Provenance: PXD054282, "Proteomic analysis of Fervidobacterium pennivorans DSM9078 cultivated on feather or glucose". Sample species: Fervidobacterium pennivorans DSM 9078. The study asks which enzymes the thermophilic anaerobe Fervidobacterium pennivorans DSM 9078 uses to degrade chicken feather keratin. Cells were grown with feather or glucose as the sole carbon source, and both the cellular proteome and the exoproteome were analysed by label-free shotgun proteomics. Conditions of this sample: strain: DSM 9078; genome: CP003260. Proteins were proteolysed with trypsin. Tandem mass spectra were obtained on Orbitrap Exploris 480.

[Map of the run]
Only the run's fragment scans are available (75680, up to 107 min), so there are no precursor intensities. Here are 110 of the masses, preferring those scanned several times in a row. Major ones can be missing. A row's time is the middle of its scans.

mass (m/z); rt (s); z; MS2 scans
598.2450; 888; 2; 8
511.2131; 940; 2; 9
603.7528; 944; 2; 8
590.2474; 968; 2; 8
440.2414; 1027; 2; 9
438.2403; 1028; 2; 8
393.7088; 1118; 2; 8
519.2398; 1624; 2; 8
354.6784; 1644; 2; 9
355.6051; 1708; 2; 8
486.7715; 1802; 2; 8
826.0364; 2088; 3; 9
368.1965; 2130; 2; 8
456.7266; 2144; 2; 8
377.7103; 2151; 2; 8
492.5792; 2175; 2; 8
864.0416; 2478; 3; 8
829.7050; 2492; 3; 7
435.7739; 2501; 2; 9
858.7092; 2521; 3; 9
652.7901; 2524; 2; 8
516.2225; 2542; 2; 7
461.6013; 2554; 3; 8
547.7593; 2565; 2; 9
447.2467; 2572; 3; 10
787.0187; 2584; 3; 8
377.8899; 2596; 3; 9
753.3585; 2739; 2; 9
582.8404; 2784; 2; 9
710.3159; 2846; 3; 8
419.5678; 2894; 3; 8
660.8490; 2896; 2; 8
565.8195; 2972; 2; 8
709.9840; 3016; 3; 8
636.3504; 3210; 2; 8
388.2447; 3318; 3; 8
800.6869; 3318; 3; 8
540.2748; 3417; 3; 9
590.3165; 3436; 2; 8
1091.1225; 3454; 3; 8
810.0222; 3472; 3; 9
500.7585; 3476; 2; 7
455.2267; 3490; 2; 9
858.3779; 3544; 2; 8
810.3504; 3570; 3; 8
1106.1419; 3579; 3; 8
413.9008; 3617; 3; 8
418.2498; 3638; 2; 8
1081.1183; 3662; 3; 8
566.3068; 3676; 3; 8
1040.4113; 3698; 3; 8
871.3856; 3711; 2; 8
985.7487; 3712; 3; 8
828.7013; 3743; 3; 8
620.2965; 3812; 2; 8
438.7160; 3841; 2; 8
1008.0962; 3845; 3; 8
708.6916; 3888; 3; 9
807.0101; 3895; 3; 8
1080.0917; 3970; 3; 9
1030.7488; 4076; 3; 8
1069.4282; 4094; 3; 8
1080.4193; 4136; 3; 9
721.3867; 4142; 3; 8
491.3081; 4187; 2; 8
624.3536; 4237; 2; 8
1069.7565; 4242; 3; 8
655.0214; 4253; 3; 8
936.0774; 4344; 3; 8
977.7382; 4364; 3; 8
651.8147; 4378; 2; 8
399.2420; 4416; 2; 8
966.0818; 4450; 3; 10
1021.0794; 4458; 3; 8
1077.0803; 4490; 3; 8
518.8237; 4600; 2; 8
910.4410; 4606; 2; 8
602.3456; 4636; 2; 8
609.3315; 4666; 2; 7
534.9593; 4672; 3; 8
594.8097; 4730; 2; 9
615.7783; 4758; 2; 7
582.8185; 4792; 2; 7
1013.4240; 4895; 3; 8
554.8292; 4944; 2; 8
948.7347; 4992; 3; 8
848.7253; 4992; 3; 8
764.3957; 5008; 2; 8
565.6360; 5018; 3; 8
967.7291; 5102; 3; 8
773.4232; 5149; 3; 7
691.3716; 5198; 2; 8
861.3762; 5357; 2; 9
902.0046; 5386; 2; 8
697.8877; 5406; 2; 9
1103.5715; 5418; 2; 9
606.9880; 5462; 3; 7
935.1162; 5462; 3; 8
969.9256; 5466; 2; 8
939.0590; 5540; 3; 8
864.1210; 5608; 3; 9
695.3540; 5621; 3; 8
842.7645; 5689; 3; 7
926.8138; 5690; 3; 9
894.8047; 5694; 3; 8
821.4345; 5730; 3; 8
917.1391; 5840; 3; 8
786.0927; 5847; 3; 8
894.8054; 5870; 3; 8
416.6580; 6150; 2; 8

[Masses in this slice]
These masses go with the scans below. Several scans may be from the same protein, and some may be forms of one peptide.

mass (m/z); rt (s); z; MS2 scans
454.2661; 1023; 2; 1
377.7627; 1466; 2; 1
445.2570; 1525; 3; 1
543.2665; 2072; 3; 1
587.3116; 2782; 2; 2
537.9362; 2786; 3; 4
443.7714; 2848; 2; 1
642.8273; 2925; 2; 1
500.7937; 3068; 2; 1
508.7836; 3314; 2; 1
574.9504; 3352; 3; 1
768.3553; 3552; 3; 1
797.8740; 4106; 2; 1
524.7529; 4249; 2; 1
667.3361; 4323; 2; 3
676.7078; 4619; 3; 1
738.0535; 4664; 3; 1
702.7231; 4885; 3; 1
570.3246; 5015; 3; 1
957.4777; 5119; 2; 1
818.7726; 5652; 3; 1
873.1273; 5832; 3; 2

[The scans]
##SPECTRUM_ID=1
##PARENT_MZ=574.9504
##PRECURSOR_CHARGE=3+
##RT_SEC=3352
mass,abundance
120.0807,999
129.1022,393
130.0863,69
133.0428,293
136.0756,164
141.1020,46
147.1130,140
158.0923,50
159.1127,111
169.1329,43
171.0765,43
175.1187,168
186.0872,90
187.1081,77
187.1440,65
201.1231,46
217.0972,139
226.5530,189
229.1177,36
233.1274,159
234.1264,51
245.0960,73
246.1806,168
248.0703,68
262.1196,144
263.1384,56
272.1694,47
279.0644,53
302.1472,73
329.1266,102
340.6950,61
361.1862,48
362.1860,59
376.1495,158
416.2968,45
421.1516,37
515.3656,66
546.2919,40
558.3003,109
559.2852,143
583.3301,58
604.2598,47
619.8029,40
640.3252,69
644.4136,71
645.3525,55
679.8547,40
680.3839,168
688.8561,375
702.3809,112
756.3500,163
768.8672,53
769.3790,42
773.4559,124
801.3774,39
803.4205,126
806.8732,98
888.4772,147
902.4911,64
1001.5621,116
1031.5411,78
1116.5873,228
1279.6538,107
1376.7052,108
Explained peaks: 129.10 is y1-18, 688.86 is y11^2, 133.04 is C(cam) immonium, 1116.59 is y9, 136.08 is Y immonium, 376.15 is internal PYD, 888.48 is y7, 147.11 is y1, 773.46 is y6, 1001.56 is y8, 159.11 is a2, 1376.71 is y11, 1279.65 is y10, 329.13 is b3-18, 187.11 is b2, 644.41 is y5, 130.09 is y1-17, 640.33 is y10^2, 515.37 is y4, 768.87 is y12^2, 604.26 is internal PYDLD, 416.30 is y3, 679.85 is y11-18^2, 421.15 is internal C(+57.02)PY
Proposed sequence: VSC(+57.02)PYDLDEEVLRK
Estimated confidence: 99%
From: Transketolase (Ferpe_1960, H9UER5)

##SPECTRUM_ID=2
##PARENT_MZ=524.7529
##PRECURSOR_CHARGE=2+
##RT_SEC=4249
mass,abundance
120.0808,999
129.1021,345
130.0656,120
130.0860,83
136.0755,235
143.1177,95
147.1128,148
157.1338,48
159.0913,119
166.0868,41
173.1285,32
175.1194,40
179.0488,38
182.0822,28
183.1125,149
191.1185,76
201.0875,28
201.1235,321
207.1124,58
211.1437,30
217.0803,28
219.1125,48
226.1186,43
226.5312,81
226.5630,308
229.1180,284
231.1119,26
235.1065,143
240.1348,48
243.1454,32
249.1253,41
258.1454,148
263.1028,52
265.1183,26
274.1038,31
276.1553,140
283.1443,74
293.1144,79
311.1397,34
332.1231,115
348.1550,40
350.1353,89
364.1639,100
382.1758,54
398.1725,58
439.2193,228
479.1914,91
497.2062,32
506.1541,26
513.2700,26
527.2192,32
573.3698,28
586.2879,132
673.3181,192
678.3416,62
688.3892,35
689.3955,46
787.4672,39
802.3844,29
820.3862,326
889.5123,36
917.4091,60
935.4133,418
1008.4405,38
Explained peaks: 120.08 is F immonium, 935.41 is y7, 129.10 is y1-18, 820.39 is y6, 201.12 is a2, 229.12 is b2, 136.08 is Y immonium, 439.22 is y3, 673.32 is y5, 258.15 is y2-18, 147.11 is y1, 235.11 is internal FS, 276.16 is y2, 586.29 is y4, 332.12 is internal DFS-18, 364.16 is internal FSF-18, 350.14 is internal DFS, 130.09 is y1-17, 293.11 is internal YE, 283.14 is internal FY-28, 917.41 is y7-18, 398.17 is internal SFY, 207.11 is internal FS-28, 382.18 is internal FSF, 263.10 is internal DF, 311.14 is internal FY, 497.21 is internal DFSF, 265.12 is internal YE-28
Proposed sequence: IDFSFYEK
Estimated confidence: 99%
From: DNA repair protein RecN (Ferpe_1128, H9UCI6)

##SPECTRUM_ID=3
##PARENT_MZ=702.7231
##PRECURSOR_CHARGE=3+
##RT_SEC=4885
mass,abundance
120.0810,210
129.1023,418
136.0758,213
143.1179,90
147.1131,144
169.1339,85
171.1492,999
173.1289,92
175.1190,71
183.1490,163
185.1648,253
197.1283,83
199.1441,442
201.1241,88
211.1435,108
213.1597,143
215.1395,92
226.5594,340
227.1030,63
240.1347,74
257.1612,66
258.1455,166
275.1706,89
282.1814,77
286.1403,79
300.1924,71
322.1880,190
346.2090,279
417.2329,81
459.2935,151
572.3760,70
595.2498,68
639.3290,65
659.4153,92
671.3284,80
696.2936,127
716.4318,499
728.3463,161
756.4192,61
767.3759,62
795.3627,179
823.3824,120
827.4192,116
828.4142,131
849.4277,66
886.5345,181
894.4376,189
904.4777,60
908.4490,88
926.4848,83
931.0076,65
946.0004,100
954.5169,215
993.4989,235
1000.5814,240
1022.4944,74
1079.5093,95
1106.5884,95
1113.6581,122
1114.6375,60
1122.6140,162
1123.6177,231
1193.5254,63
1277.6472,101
Explained peaks: 171.15 is a2, 716.43 is y7, 199.14 is b2, 129.10 is y1-18, 346.21 is y3, 185.16 is internal VL-28, 1000.58 is y10, 993.50 is b9, 954.52 is y18^2, 894.44 is b8, 886.53 is y9, 258.15 is y2-17, 459.29 is y4, 147.11 is y1, 213.16 is internal VL, 1113.66 is y11, 1277.65 is b12, 946.00 is y18-17^2, 1106.59 is b10, 659.42 is y6, 173.13 is internal VT-28, 275.17 is y2, 201.12 is internal VT, 282.18 is b3-18, 300.19 is b3, 572.38 is y5, 257.16 is y2-18, 639.33 is b12^2
Proposed sequence: VVTVEDHNVLNGLGSLIAQK
Estimated confidence: 99%
From: Transketolase (Ferpe_1960, H9UER5)

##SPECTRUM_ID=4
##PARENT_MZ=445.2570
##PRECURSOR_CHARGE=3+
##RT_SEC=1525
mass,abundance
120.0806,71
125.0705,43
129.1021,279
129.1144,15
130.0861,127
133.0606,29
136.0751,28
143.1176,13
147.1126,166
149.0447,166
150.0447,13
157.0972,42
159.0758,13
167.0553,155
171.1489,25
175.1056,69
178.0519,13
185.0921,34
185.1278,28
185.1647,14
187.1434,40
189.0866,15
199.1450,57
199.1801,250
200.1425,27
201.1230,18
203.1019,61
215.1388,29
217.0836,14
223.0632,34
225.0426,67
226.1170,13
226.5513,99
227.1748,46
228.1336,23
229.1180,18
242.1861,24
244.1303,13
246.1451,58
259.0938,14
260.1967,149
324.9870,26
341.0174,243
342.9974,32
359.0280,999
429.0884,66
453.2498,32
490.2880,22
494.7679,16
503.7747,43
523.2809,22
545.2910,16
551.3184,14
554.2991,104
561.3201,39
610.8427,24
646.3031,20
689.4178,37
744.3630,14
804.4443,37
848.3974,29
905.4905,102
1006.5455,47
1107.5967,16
Explained peaks: 129.10 is y1-18, 199.18 is a2, 147.11 is y1, 260.20 is y2, 130.09 is y1-17, 554.30 is y10^2, 905.49 is y8, 1006.55 is y9, 227.17 is b2, 503.77 is y9^2, 561.32 is y5, 689.42 is y6, 804.44 is y7, 453.25 is y8^2, 610.84 is y11^2, 242.19 is y2-18, 490.29 is y4, 545.29 is y10-18^2, 494.77 is y9-18^2, 1107.60 is y10
Proposed sequence: IITTTDKATELK
Estimated confidence: 99%
From: DNA repair protein RecN (Ferpe_1128, H9UCI6)

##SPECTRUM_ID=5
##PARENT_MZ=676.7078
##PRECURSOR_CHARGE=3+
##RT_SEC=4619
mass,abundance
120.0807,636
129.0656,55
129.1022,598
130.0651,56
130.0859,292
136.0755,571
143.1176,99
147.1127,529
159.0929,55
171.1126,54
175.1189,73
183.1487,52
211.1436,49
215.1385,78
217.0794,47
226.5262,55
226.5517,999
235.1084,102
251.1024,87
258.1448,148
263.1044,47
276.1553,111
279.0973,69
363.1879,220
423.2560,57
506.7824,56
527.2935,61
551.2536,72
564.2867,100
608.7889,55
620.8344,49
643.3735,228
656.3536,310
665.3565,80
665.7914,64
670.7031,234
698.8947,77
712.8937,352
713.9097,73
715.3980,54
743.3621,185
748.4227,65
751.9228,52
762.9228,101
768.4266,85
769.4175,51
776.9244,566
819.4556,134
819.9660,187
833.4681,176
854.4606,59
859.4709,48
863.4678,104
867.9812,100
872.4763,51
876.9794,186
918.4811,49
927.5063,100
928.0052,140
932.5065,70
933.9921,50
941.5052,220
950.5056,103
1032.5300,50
Explained peaks: 129.10 is y1-18, 776.92 is b13^2, 147.11 is y1, 712.89 is b12^2, 656.35 is b11^2, 130.09 is y1-17, 670.70 is precursor-18^3, 643.37 is y11^2, 941.51 is b16^2, 363.19 is y3, 876.98 is b15^2, 743.36 is b6, 833.47 is b14^2, 258.14 is y2-18, 276.16 is y2, 863.47 is y15-18^2, 867.98 is b15-18^2, 564.29 is b9^2, 698.89 is y12-18^2, 932.51 is b16-18^2, 527.29 is b4, 506.78 is b8^2, 872.48 is y15^2, 620.83 is b10^2, 217.08 is internal ES
Proposed sequence: QRLESELRDLALQISEK
Estimated confidence: 99%
From: DNA repair protein RecN (Ferpe_1128, H9UCI6)

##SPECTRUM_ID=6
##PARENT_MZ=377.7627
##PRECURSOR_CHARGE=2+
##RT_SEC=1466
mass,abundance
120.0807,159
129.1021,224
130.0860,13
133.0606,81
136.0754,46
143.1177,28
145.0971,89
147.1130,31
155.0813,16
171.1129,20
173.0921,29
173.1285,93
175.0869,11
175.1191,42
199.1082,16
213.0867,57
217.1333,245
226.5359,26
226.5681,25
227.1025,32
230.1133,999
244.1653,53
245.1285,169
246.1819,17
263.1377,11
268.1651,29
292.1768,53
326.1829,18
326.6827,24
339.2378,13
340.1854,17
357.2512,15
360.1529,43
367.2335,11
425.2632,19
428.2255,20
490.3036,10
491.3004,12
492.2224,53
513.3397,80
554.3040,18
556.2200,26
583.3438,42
Explained peaks: no assignments
Proposed sequence: unknown

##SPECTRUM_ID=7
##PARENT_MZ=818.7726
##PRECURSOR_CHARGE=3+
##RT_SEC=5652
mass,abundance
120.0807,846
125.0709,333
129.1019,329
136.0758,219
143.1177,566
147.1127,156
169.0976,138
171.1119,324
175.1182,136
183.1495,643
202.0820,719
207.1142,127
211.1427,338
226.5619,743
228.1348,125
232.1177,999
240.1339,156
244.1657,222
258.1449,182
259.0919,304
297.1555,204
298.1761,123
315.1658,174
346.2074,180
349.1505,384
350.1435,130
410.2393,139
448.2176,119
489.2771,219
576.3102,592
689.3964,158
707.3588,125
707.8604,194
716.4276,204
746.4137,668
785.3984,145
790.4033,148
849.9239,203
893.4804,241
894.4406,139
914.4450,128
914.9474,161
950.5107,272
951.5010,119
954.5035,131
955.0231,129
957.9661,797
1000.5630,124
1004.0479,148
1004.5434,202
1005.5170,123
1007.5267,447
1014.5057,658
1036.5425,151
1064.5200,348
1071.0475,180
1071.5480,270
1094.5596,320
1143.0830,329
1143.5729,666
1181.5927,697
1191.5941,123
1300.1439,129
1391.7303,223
Against scan 3, the neutral mass is about 348.15 Da heavier. Shared peaks include that scan's y1, y3, y7, y10 and y18^2.
Explained peaks: 120.08 is F immonium, 202.08 is b2, 349.15 is b3, 129.10 is y1-18, 716.43 is y7, 1004.54 is y19^2 isotope, 258.14 is y2-17, 346.21 is y3, 147.11 is y1, 1004.05 is y19^2, 954.50 is y18^2, 1000.56 is y10, 448.22 is b4
Proposed sequence: SNFVVTVEDHNVLNGLGSLIAQK
Estimated confidence: 90%
From: Transketolase (Ferpe_1960, H9UER5)

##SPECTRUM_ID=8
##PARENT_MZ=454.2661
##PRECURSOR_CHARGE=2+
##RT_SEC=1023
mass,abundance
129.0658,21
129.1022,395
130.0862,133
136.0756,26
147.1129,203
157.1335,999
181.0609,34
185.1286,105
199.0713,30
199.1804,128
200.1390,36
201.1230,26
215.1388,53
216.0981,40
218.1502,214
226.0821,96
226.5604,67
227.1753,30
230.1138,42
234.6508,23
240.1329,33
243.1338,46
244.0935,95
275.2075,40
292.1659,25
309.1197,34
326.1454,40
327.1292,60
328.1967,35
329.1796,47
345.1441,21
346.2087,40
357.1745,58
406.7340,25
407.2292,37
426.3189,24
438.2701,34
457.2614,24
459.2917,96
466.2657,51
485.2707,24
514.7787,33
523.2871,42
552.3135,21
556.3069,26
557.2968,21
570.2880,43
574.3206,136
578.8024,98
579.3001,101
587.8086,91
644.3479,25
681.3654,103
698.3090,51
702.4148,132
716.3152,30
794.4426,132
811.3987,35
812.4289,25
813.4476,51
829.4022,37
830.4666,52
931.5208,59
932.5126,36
Explained peaks: 129.10 is y1-18, 147.11 is y1, 130.09 is y1-17, 794.44 is y6, 199.18 is a2, 275.21 is y2, 438.27 is y3, 227.18 is b2, 136.08 is Y immonium, 552.31 is y4
Proposed sequence: ILENYKK
Estimated confidence: 90%
From: DNA repair protein RecN (Ferpe_1128, H9UCI6)
Probably co-isolated: AIENTQKDLQAK [z=3] - 185.13 is b2, 218.15 is y2, 346.21 is y3, 459.29 is y4, 574.32 is y5, 702.41 is y6, 830.47 is y7, 931.52 is y8

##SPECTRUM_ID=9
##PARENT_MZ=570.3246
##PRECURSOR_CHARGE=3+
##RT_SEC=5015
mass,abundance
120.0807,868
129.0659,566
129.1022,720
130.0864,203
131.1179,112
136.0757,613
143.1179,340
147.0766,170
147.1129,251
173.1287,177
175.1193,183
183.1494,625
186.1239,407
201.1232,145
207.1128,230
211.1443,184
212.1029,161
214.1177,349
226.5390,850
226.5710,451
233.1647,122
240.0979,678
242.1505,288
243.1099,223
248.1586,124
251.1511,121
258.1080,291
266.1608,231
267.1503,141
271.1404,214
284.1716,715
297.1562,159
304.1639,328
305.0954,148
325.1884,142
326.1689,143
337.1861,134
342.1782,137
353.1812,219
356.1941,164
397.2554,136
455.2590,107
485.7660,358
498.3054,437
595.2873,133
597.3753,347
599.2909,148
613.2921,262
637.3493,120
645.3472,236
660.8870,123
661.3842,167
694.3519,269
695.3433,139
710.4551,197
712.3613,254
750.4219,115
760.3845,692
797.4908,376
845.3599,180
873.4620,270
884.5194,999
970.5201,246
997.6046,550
Explained peaks: 884.52 is y8, 129.10 is y1-18, 284.17 is y2, 240.10 is b2-18, 997.60 is y9, 498.31 is y4, 797.49 is y7, 597.38 is y5, 258.11 is b2, 694.35 is b6-18, 613.29 is b5, 712.36 is b6, 147.11 is y1, 266.16 is y2-18, 353.18 is b3-18, 130.09 is y1-17, 710.46 is y6, 661.38 is y12-18^2 isotope, 356.19 is internal IQN, 342.18 is internal QNV, 397.26 is y3, 595.29 is b5-18, 660.89 is y12-18^2, 455.26 is internal IQNV
Proposed sequence: EQIQNVLSSLVTIHK
Estimated confidence: 99%
From: DNA repair protein RecN (Ferpe_1128, H9UCI6)

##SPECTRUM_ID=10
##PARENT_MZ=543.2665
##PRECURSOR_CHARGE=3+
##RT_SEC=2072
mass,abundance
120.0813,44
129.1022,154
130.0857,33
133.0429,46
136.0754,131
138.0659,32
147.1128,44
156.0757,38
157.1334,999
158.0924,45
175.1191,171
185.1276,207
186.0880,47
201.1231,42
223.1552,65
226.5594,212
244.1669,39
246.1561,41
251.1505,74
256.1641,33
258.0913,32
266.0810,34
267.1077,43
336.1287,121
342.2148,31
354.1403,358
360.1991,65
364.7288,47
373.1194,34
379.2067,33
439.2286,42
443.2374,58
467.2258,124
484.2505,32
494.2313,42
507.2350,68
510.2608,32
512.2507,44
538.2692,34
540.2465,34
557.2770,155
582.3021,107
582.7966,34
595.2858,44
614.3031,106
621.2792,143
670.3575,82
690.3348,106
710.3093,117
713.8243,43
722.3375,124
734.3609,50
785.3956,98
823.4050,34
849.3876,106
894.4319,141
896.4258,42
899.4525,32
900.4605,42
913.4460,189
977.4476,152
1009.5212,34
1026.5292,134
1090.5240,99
Explained peaks: 157.13 is a2, 354.14 is internal SEH, 185.13 is b2, 913.45 is y8-64, 175.12 is y1, 557.28 is y5-64, 977.45 is y8, 621.28 is y5, 894.43 is b8, 1026.53 is y9-64, 722.34 is y12^2, 467.23 is internal ISEH, 336.13 is internal SEH-18, 582.30 is y10-64^2, 614.30 is y10^2, 849.39 is y7, 690.33 is y12-64^2, 1090.52 is y9, 785.40 is y7-64, 251.15 is internal HL, 507.24 is y4, 223.16 is internal HL-28, 360.20 is y3, 443.24 is y4-64, 734.36 is y6, 186.09 is internal NA, 158.09 is y1-17, 267.11 is internal EH, 713.82 is y12-17^2, 201.12 is internal IS, 246.16 is y2, 244.17 is a3, 379.21 is internal HLQ
Proposed sequence: AISEHLQDLNM(+15.99)NAR
Estimated confidence: 99%
From: DNA repair protein RecN (Ferpe_1128, H9UCI6)

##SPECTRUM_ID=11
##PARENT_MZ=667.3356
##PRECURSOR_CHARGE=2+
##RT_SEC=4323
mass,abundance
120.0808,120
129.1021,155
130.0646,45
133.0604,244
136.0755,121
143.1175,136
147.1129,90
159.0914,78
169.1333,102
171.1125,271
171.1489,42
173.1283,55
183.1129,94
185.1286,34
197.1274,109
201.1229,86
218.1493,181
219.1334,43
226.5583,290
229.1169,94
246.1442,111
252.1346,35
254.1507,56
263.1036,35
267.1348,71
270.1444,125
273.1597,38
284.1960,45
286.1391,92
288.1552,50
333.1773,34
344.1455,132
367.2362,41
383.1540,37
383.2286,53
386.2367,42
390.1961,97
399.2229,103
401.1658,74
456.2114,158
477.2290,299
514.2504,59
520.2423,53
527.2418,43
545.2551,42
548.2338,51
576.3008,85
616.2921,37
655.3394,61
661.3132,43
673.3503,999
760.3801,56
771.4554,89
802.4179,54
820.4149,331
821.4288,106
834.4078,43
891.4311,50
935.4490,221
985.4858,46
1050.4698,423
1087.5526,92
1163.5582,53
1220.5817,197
Explained peaks: 673.35 is y7, 1050.47 is y10, 820.41 is y8, 477.23 is y5, 171.11 is b2, 935.45 is y9, 1220.58 is y12, 218.15 is y2, 456.21 is internal PVSGD, 129.10 is y1-18, 143.12 is a2, 344.15 is internal LDD, 120.08 is F immonium, 197.13 is internal PV, 399.22 is b4, 169.13 is internal PV-28, 390.20 is y4, 229.12 is internal LD, 286.14 is internal GLD, 147.11 is y1, 201.12 is y2-17, 576.30 is y6, 401.17 is internal GLDD, 655.34 is y7-18, 514.25 is b5, 802.42 is y8-18, 1163.56 is y11, 284.20 is b3, 527.24 is internal PVSGDA, 661.31 is b6, 263.10 is internal DF, 333.18 is y3
Proposed sequence: LGLDDFPVSGDAK
Estimated confidence: 99%
From: Transketolase (Ferpe_1960, H9UER5)

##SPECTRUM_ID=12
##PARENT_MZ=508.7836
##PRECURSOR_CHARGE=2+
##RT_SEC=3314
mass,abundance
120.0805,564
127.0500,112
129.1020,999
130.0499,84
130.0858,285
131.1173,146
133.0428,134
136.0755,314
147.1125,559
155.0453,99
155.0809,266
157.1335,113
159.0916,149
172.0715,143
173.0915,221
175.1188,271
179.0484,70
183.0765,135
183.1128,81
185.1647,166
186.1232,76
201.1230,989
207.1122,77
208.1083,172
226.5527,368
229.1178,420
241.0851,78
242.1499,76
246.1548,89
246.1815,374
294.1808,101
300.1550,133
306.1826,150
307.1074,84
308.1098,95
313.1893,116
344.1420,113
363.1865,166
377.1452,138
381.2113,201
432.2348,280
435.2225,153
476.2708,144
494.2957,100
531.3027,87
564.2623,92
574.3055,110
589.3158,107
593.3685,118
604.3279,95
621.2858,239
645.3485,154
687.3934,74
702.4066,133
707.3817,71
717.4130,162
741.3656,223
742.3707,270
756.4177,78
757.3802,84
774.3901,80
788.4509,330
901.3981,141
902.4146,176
Explained peaks: 129.10 is y1-18, 201.12 is a2, 147.11 is y1, 229.12 is b2, 788.45 is y7, 130.09 is y1-17, 363.19 is y3, 717.41 is y6, 476.27 is y4, 300.16 is b3, 313.19 is internal ALQ, 604.33 is y5
Proposed sequence: DLALQISEK
Estimated confidence: 99%
From: DNA repair protein RecN (Ferpe_1128, H9UCI6)

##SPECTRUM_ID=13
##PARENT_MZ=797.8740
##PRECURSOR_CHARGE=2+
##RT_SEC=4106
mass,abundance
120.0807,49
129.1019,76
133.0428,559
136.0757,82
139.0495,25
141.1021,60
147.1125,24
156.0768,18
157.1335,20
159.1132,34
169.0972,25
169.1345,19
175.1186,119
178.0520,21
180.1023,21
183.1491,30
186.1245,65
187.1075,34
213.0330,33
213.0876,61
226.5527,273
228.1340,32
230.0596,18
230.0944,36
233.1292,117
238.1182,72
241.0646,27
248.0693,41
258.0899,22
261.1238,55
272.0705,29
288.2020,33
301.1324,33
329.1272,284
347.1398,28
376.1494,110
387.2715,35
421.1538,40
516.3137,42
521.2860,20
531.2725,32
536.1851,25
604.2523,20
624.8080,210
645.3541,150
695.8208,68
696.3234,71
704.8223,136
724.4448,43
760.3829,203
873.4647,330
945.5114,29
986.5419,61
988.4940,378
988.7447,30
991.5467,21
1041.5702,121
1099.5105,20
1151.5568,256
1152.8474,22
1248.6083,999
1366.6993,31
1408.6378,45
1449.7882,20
Against scan 1, the neutral mass is about 128.10 Da lighter. Shared peaks include that scan's b2. Shifted by that mass: scan 1's y3 to 288.20 (y2 here), y4 to 387.27 (y3 here), y5 to 516.31 (y4 here), y6 to 645.35 (y5 here), y7 to 760.38 (y6 here).
Explained peaks: 1248.61 is y10, 133.04 is C(cam) immonium, 988.49 is y8, 873.46 is y7, 329.13 is b3-18, 1151.56 is y9, 624.81 is y10^2, 760.38 is y6, 645.35 is y5, 704.82 is y11^2, 175.12 is y1, 233.13 is internal PY-28, 376.15 is internal PYD, 136.08 is Y immonium, 696.32 is y11-18^2 isotope, 695.82 is y11-18^2, 261.12 is internal PY, 1408.64 is y11, 516.31 is y4, 248.07 is internal SC(+57.02), 421.15 is internal C(+57.02)PY, 230.09 is internal C(+57.02)P-28, 387.27 is y3, 187.11 is b2, 159.11 is a2, 288.20 is y2, 347.14 is b3, 169.10 is b2-18, 258.09 is internal C(+57.02)P, 230.06 is internal SC(+57.02)-18
Proposed sequence: VSC(+57.02)PYDLDEEVLR
Estimated confidence: 99%
From: Transketolase (Ferpe_1960, H9UER5)

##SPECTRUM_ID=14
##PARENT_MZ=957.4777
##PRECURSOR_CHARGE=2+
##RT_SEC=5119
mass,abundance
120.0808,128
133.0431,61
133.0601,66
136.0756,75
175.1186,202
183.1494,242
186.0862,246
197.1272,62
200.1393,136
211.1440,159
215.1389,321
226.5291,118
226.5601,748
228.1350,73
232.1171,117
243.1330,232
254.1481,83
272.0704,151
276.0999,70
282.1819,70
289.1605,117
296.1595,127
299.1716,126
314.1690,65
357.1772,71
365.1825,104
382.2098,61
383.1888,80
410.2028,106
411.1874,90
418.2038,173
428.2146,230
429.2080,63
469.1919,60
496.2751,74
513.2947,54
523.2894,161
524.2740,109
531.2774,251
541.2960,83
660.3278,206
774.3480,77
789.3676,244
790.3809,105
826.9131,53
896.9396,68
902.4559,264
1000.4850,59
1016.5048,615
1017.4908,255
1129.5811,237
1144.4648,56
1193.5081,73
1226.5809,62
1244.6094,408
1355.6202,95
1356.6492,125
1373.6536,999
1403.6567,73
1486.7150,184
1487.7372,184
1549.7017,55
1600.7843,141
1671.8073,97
Explained peaks: 1373.65 is y11, 1016.50 is y8, 1244.61 is y10, 215.14 is a2, 902.46 is y7, 186.09 is internal AN, 789.37 is y6, 1129.58 is y9, 243.13 is b2, 428.21 is b4, 660.33 is y5, 175.12 is y1, 418.20 is y3, 523.29 is b5-18, 1600.78 is y13, 200.14 is internal NI-28, 296.16 is b3-18, 299.17 is internal LAN, 289.16 is y2, 524.27 is b5-17, 410.20 is b4-18, 1671.81 is y14, 411.19 is b4-17, 541.30 is b5, 228.14 is internal NI, 357.18 is internal NIE, 314.17 is b3
Proposed sequence: ELANIEDINLEEIENR
Estimated confidence: 99%
From: DNA repair protein RecN (Ferpe_1128, H9UCI6)

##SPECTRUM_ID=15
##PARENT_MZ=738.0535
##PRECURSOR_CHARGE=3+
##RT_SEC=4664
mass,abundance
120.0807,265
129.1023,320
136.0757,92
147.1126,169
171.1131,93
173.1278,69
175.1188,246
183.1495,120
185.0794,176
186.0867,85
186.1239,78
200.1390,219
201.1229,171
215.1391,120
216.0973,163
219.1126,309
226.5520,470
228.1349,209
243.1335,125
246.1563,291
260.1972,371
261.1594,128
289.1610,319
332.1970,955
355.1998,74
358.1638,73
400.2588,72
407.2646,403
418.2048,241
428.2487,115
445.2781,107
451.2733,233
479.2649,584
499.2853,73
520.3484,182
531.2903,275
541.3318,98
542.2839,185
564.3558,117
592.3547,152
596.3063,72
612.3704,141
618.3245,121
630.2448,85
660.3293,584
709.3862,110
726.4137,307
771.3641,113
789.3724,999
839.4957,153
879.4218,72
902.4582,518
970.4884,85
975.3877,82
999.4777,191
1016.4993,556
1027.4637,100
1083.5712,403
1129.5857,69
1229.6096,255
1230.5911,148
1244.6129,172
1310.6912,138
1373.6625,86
Against scan 14, this peptide measures about 298.20 Da heavier. Recurring here: that scan's y3, y5, y6, y7, y8, y9, y10 and y11. Shifted by that mass: that scan's b2 to 541.33 (b5 here), b3 to 612.37 (b6 here), b4 to 726.41 (b7 here), b5 to 839.50 (b8 here).
Explained peaks: 789.37 is y6, 660.33 is y5, 1016.50 is y8, 902.46 is y7, 1083.57 is b10, 289.16 is y2, 726.41 is b7, 531.29 is y4, 175.12 is y1, 418.20 is y3, 200.14 is internal NI-28, 228.13 is internal NI, 999.48 is y8-17, 542.28 is b10^2, 1244.61 is y10, 839.50 is b8, 612.37 is b6, 1310.69 is b12, 243.13 is internal EL, 215.14 is internal EL-28, 428.25 is b4, 771.36 is y6-18, 709.39 is b7-17, 541.33 is b5, 171.11 is b2, 1373.66 is y11, 186.09 is internal AN, 186.12 is internal GK, 355.20 is b7-17^2, 1129.59 is y9
Proposed sequence: IGKELANIEDINLEEIENR
Estimated confidence: 99%
From: DNA repair protein RecN (Ferpe_1128, H9UCI6)

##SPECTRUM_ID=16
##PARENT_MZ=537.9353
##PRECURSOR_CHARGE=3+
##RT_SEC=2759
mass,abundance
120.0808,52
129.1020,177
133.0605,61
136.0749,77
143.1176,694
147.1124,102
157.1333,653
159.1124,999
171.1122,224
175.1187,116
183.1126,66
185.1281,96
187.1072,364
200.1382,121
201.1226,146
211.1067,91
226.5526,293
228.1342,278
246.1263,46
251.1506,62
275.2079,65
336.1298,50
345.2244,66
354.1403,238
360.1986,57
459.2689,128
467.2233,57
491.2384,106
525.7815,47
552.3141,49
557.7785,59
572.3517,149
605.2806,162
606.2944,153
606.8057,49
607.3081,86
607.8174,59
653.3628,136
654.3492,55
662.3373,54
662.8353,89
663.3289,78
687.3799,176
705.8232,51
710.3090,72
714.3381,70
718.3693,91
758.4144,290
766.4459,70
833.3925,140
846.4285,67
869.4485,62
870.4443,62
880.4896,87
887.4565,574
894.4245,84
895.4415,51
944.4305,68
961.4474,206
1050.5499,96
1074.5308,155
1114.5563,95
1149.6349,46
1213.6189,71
Compared with scan 10, this peptide measures about 15.99 Da lighter. The peaks in common include that scan's b2, b8, y1 and y3. Shifted by that mass: scan 10's y4 to 491.24, y5 to 605.28, y6 to 718.37, y7 to 833.39, y8 to 961.45.
Explained peaks: 157.13 is a2, 354.14 is internal SEH, 961.45 is y8, 605.28 is y5, 1074.53 is y9, 606.29 is y10^2, 833.39 is y7, 175.12 is y1, 491.24 is y4, 185.13 is b2, 718.37 is y6, 894.42 is b8, 714.34 is y12^2, 944.43 is y8-17, 360.20 is y3, 467.22 is internal ISEH, 705.82 is y12-17^2, 336.13 is internal SEH-18, 246.13 is y4^2
Proposed sequence: AISEHLQDLNMNAR
Estimated confidence: 99%
From: DNA repair protein RecN (Ferpe_1128, H9UCI6)
Probably co-isolated: GIVQVSM(+15.99)NLTNYKK [z=3] - 147.11 is y1, 171.11 is b2, 275.21 is y2, 552.31 is y4, 653.36 is y5, 766.45 is y6, 880.49 is y7, 1114.56 is y9, 1213.62 is y10

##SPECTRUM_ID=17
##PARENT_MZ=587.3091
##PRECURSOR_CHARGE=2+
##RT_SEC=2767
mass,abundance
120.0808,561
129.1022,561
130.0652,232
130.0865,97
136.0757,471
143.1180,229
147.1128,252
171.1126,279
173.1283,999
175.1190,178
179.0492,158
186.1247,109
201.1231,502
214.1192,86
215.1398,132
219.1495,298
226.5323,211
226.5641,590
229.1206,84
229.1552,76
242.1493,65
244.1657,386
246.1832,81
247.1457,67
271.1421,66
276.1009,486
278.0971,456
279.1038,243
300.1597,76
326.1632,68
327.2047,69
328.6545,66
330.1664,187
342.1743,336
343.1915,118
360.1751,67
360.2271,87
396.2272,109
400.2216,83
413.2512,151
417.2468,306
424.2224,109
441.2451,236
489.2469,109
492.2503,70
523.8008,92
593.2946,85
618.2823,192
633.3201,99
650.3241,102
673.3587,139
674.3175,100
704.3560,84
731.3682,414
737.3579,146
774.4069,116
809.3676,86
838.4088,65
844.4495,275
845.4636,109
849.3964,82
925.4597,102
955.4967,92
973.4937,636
Explained peaks: 173.13 is a2, 973.49 is y8, 201.12 is b2, 731.37 is y6, 844.45 is y7, 618.28 is y5, 330.17 is b3, 175.12 is y1, 489.25 is y4
Proposed sequence: TVEILENAER
Estimated confidence: 99%
From: DNA repair protein RecN (Ferpe_1128, H9UCI6)

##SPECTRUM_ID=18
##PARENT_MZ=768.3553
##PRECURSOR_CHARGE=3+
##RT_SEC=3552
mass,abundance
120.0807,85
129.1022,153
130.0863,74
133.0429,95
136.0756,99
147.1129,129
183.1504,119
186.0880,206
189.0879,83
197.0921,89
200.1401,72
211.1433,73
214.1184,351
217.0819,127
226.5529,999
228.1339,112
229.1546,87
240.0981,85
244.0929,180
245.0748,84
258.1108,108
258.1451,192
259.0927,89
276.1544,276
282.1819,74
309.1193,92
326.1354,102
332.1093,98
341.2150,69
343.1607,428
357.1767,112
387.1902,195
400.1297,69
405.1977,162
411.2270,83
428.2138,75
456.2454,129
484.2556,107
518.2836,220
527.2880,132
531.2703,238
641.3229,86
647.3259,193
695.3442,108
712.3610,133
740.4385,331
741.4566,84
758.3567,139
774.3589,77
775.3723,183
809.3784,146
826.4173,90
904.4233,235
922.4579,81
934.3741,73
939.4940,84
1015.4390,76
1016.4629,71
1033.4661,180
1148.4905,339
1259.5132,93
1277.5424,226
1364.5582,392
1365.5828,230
Explained peaks: 343.16 is b3, 1364.56 is y11, 214.12 is b2, 1148.49 is y9, 276.15 is y2, 904.42 is y7, 1277.54 is y10, 518.28 is y4, 186.09 is internal AN, 387.19 is y3-18, 647.33 is y5, 258.15 is y2-18, 775.37 is y6, 1033.47 is y8, 244.09 is internal NE, 405.20 is y3, 129.10 is y1-18, 809.38 is b8-17, 758.36 is y6-17, 712.36 is b7, 527.29 is b5, 147.11 is y1, 456.25 is b4, 217.08 is internal SE, 228.13 is internal NL, 357.18 is internal NEI, 695.34 is b7-17, 326.14 is b3-17, 332.11 is internal SED, 1259.51 is y10-18, 826.42 is b8, 197.09 is b2-17, 259.09 is internal EE, 641.32 is b6, 245.07 is internal ED, 939.49 is b9, 189.09 is internal SE-28, 922.46 is b9-17, 428.21 is internal NEIA, 130.09 is y1-17, 200.14 is internal NL-28
Proposed sequence: VNEIANANLSEDEEQELEEK
Estimated confidence: 99%
From: DNA repair protein RecN (Ferpe_1128, H9UCI6)

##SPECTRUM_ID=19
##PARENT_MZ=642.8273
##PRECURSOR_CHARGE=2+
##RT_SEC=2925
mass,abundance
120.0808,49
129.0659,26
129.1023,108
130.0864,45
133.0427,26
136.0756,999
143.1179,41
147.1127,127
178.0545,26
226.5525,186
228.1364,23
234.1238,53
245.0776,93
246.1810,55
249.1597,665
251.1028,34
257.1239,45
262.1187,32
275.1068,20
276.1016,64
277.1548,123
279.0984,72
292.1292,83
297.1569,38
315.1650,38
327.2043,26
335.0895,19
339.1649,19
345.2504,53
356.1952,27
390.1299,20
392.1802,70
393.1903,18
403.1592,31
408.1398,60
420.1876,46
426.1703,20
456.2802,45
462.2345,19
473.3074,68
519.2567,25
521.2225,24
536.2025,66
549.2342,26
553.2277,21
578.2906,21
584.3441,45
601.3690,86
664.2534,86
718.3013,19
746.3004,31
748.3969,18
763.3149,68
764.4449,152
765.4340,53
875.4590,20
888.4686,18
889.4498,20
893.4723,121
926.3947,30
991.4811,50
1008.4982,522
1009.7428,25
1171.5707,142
Explained peaks: 136.08 is Y immonium, 249.16 is a2, 1008.50 is y8, 1171.57 is y9, 147.11 is y1, 277.15 is b2, 893.47 is y7, 129.10 is y1-18, 245.08 is internal DE, 601.37 is y5, 292.13 is internal YQ, 279.10 is internal YD, 392.18 is b3, 473.31 is y4, 536.20 is internal DEYQ, 408.14 is internal YDE, 246.18 is y2, 345.25 is y3, 991.48 is y8-17, 420.19 is internal YQQ, 456.28 is y4-17, 584.34 is y5-17, 130.09 is y1-17, 257.12 is internal QQ, 251.10 is internal YD-28, 356.20 is internal QQV, 327.20 is internal QVV, 549.23 is internal EYQQ, 519.26 is internal YQQV, 521.22 is b4, 228.14 is internal QV, 875.46 is y7-18, 390.13 is internal YDE-18
Proposed sequence: LYDEYQQVVK
Estimated confidence: 99%
From: DNA repair protein RecN (Ferpe_1128, H9UCI6)

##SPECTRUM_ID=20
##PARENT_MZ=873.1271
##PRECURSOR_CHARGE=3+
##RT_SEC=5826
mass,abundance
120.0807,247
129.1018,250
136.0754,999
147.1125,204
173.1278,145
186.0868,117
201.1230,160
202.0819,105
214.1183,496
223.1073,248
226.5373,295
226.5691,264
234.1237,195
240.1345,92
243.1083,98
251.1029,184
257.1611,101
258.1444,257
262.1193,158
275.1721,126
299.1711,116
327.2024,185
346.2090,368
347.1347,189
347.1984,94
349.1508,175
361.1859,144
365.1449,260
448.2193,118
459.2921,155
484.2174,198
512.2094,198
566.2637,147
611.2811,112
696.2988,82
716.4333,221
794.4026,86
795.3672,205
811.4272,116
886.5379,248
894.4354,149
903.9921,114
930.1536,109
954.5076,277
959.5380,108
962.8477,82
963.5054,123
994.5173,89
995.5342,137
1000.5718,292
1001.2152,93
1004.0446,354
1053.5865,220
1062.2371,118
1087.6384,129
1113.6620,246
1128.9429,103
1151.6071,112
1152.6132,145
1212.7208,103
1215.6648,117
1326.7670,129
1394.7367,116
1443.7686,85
Compared with scan 7, this peptide measures about 163.06 Da heavier. Shared peaks include that scan's y1, y3, y7, y10, y18^2 and y19^2. Moved by the same mass: that scan's b2 to 365.14 (b3 here), b3 to 512.21 (b4 here), b4 to 611.28 (b5 here).
Explained peaks: 136.08 is Y immonium, 214.12 is internal NV, 346.21 is y3, 1004.04 is y19^2, 1000.57 is y10, 954.51 is y18^2, 365.14 is b3, 258.14 is y2-17, 129.10 is y1-18, 886.54 is y9, 223.11 is a2, 120.08 is F immonium, 1113.66 is y11, 716.43 is y7, 1053.59 is y20^2, 147.11 is y1, 512.21 is b4, 484.22 is a4, 234.12 is internal NF-28, 347.13 is b3-18, 327.20 is internal NVL, 251.10 is b2, 349.15 is internal SNF, 201.12 is internal VT, 262.12 is internal NF, 459.29 is y4, 173.13 is internal VT-28, 361.19 is internal NFV, 995.53 is y19-17^2, 1326.77 is y13, 275.17 is y2, 448.22 is internal SNFV, 903.99 is y17^2, 611.28 is b5, 202.08 is internal SN, 1212.72 is y12, 257.16 is y2-18
Proposed sequence: YSNFVVTVEDHNVLNGLGSLIAQK
Estimated confidence: 99%
From: Transketolase (Ferpe_1960, H9UER5)

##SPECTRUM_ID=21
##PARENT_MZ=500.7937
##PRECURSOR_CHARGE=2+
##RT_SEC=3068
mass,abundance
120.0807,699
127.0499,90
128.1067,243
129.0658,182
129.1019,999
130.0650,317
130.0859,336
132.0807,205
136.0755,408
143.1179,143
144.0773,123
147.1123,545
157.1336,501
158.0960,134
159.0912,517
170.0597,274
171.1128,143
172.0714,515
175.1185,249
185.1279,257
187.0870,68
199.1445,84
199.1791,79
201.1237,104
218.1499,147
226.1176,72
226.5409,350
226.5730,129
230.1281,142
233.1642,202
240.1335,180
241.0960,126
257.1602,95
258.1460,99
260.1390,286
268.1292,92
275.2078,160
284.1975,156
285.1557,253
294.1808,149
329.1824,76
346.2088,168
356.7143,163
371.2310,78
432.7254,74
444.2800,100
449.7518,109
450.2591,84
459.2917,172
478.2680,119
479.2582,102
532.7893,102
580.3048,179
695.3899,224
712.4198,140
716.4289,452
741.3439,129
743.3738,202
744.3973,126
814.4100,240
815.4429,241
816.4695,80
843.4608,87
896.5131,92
Relative to scan 3, this peptide measures about 1105.57 Da lighter. Recurring here: that scan's y1, y3, y4 and y7. Moved by the same mass: that scan's b12 to 172.07 (b2 here).
Explained peaks: 129.10 is y1-18, 147.11 is y1, 172.07 is b2, 716.43 is y7, 130.09 is y1-17, 285.16 is b3, 459.29 is y4, 346.21 is y3, 144.08 is a2, 258.15 is y2-17, 257.16 is a3, 268.13 is b3-17, 371.23 is internal LGSL, 329.18 is y3-17
Proposed sequence: NGLGSLIAQK
Estimated confidence: 99%
From: Transketolase (Ferpe_1960, H9UER5)

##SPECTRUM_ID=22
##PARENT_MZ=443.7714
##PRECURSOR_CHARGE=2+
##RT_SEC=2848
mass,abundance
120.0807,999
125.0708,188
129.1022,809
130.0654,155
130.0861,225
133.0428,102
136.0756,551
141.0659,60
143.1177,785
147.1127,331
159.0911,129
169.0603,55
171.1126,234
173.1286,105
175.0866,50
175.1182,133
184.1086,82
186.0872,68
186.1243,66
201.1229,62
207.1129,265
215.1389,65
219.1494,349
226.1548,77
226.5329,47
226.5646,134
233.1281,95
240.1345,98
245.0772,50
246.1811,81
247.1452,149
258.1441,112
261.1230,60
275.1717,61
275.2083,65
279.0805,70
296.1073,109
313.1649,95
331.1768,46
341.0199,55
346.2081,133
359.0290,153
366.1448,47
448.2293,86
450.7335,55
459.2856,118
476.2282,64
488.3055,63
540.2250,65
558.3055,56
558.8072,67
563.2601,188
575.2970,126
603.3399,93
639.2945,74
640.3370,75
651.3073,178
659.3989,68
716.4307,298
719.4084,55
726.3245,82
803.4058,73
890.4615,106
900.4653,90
Compared with scan 21, the neutral mass is about 114.04 Da lighter. The peaks in common include scan 21's y1, y3 and y7. Moved by the same mass: that scan's b3 to 171.11 (b2 here).
Explained peaks: 129.10 is y1-18, 143.12 is a2, 147.11 is y1, 716.43 is y7, 171.11 is b2, 130.09 is y1-17, 346.21 is y3, 258.14 is y2-17, 275.17 is y2
Proposed sequence: GLGSLIAQK
Estimated confidence: 99%
From: Transketolase (Ferpe_1960, H9UER5)

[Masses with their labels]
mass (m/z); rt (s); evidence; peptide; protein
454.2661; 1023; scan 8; ILENYKK; DNA repair protein RecN (H9UCI6)
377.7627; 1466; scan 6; not assigned; -
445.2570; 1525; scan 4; IITTTDKATELK; DNA repair protein RecN (H9UCI6)
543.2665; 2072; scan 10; AISEHLQDLNM(+15.99)NAR; DNA repair protein RecN (H9UCI6)
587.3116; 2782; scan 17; TVEILENAER; DNA repair protein RecN (H9UCI6)
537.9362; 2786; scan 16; AISEHLQDLNMNAR; DNA repair protein RecN (H9UCI6)
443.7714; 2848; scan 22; GLGSLIAQK; Transketolase (H9UER5)
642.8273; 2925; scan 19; LYDEYQQVVK; DNA repair protein RecN (H9UCI6)
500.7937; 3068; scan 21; NGLGSLIAQK; Transketolase (H9UER5)
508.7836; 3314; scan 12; DLALQISEK; DNA repair protein RecN (H9UCI6)
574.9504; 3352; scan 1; VSC(+57.02)PYDLDEEVLRK; Transketolase (H9UER5)
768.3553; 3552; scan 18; VNEIANANLSEDEEQELEEK; DNA repair protein RecN (H9UCI6)
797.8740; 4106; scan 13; VSC(+57.02)PYDLDEEVLR; Transketolase (H9UER5)
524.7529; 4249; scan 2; IDFSFYEK; DNA repair protein RecN (H9UCI6)
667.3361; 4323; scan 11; LGLDDFPVSGDAK; Transketolase (H9UER5)
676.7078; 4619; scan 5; QRLESELRDLALQISEK; DNA repair protein RecN (H9UCI6)
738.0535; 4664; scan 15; IGKELANIEDINLEEIENR; DNA repair protein RecN (H9UCI6)
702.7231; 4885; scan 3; VVTVEDHNVLNGLGSLIAQK; Transketolase (H9UER5)
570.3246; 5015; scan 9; EQIQNVLSSLVTIHK; DNA repair protein RecN (H9UCI6)
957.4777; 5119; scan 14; ELANIEDINLEEIENR; DNA repair protein RecN (H9UCI6)
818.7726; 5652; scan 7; SNFVVTVEDHNVLNGLGSLIAQK; Transketolase (H9UER5)
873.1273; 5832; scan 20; YSNFVVTVEDHNVLNGLGSLIAQK; Transketolase (H9UER5)

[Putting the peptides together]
- Scans 1, 3, 7, 11, 13, 20, 21 and 22: 8 peptides of Transketolase (Ferpe_1960, H9UER5). These scans cover residues 536-573 and 587-599 of its 621 residues.
- Scans 2, 4, 5, 8, 9, 10, 12, 14, 15, 16, 17, 18 and 19: 12 peptides of DNA repair protein RecN (Ferpe_1128, H9UCI6). These scans cover residues 101-115, 141-169, 178-197, 254-272, 307-316, 319-335 and 346-367 of its 510 residues.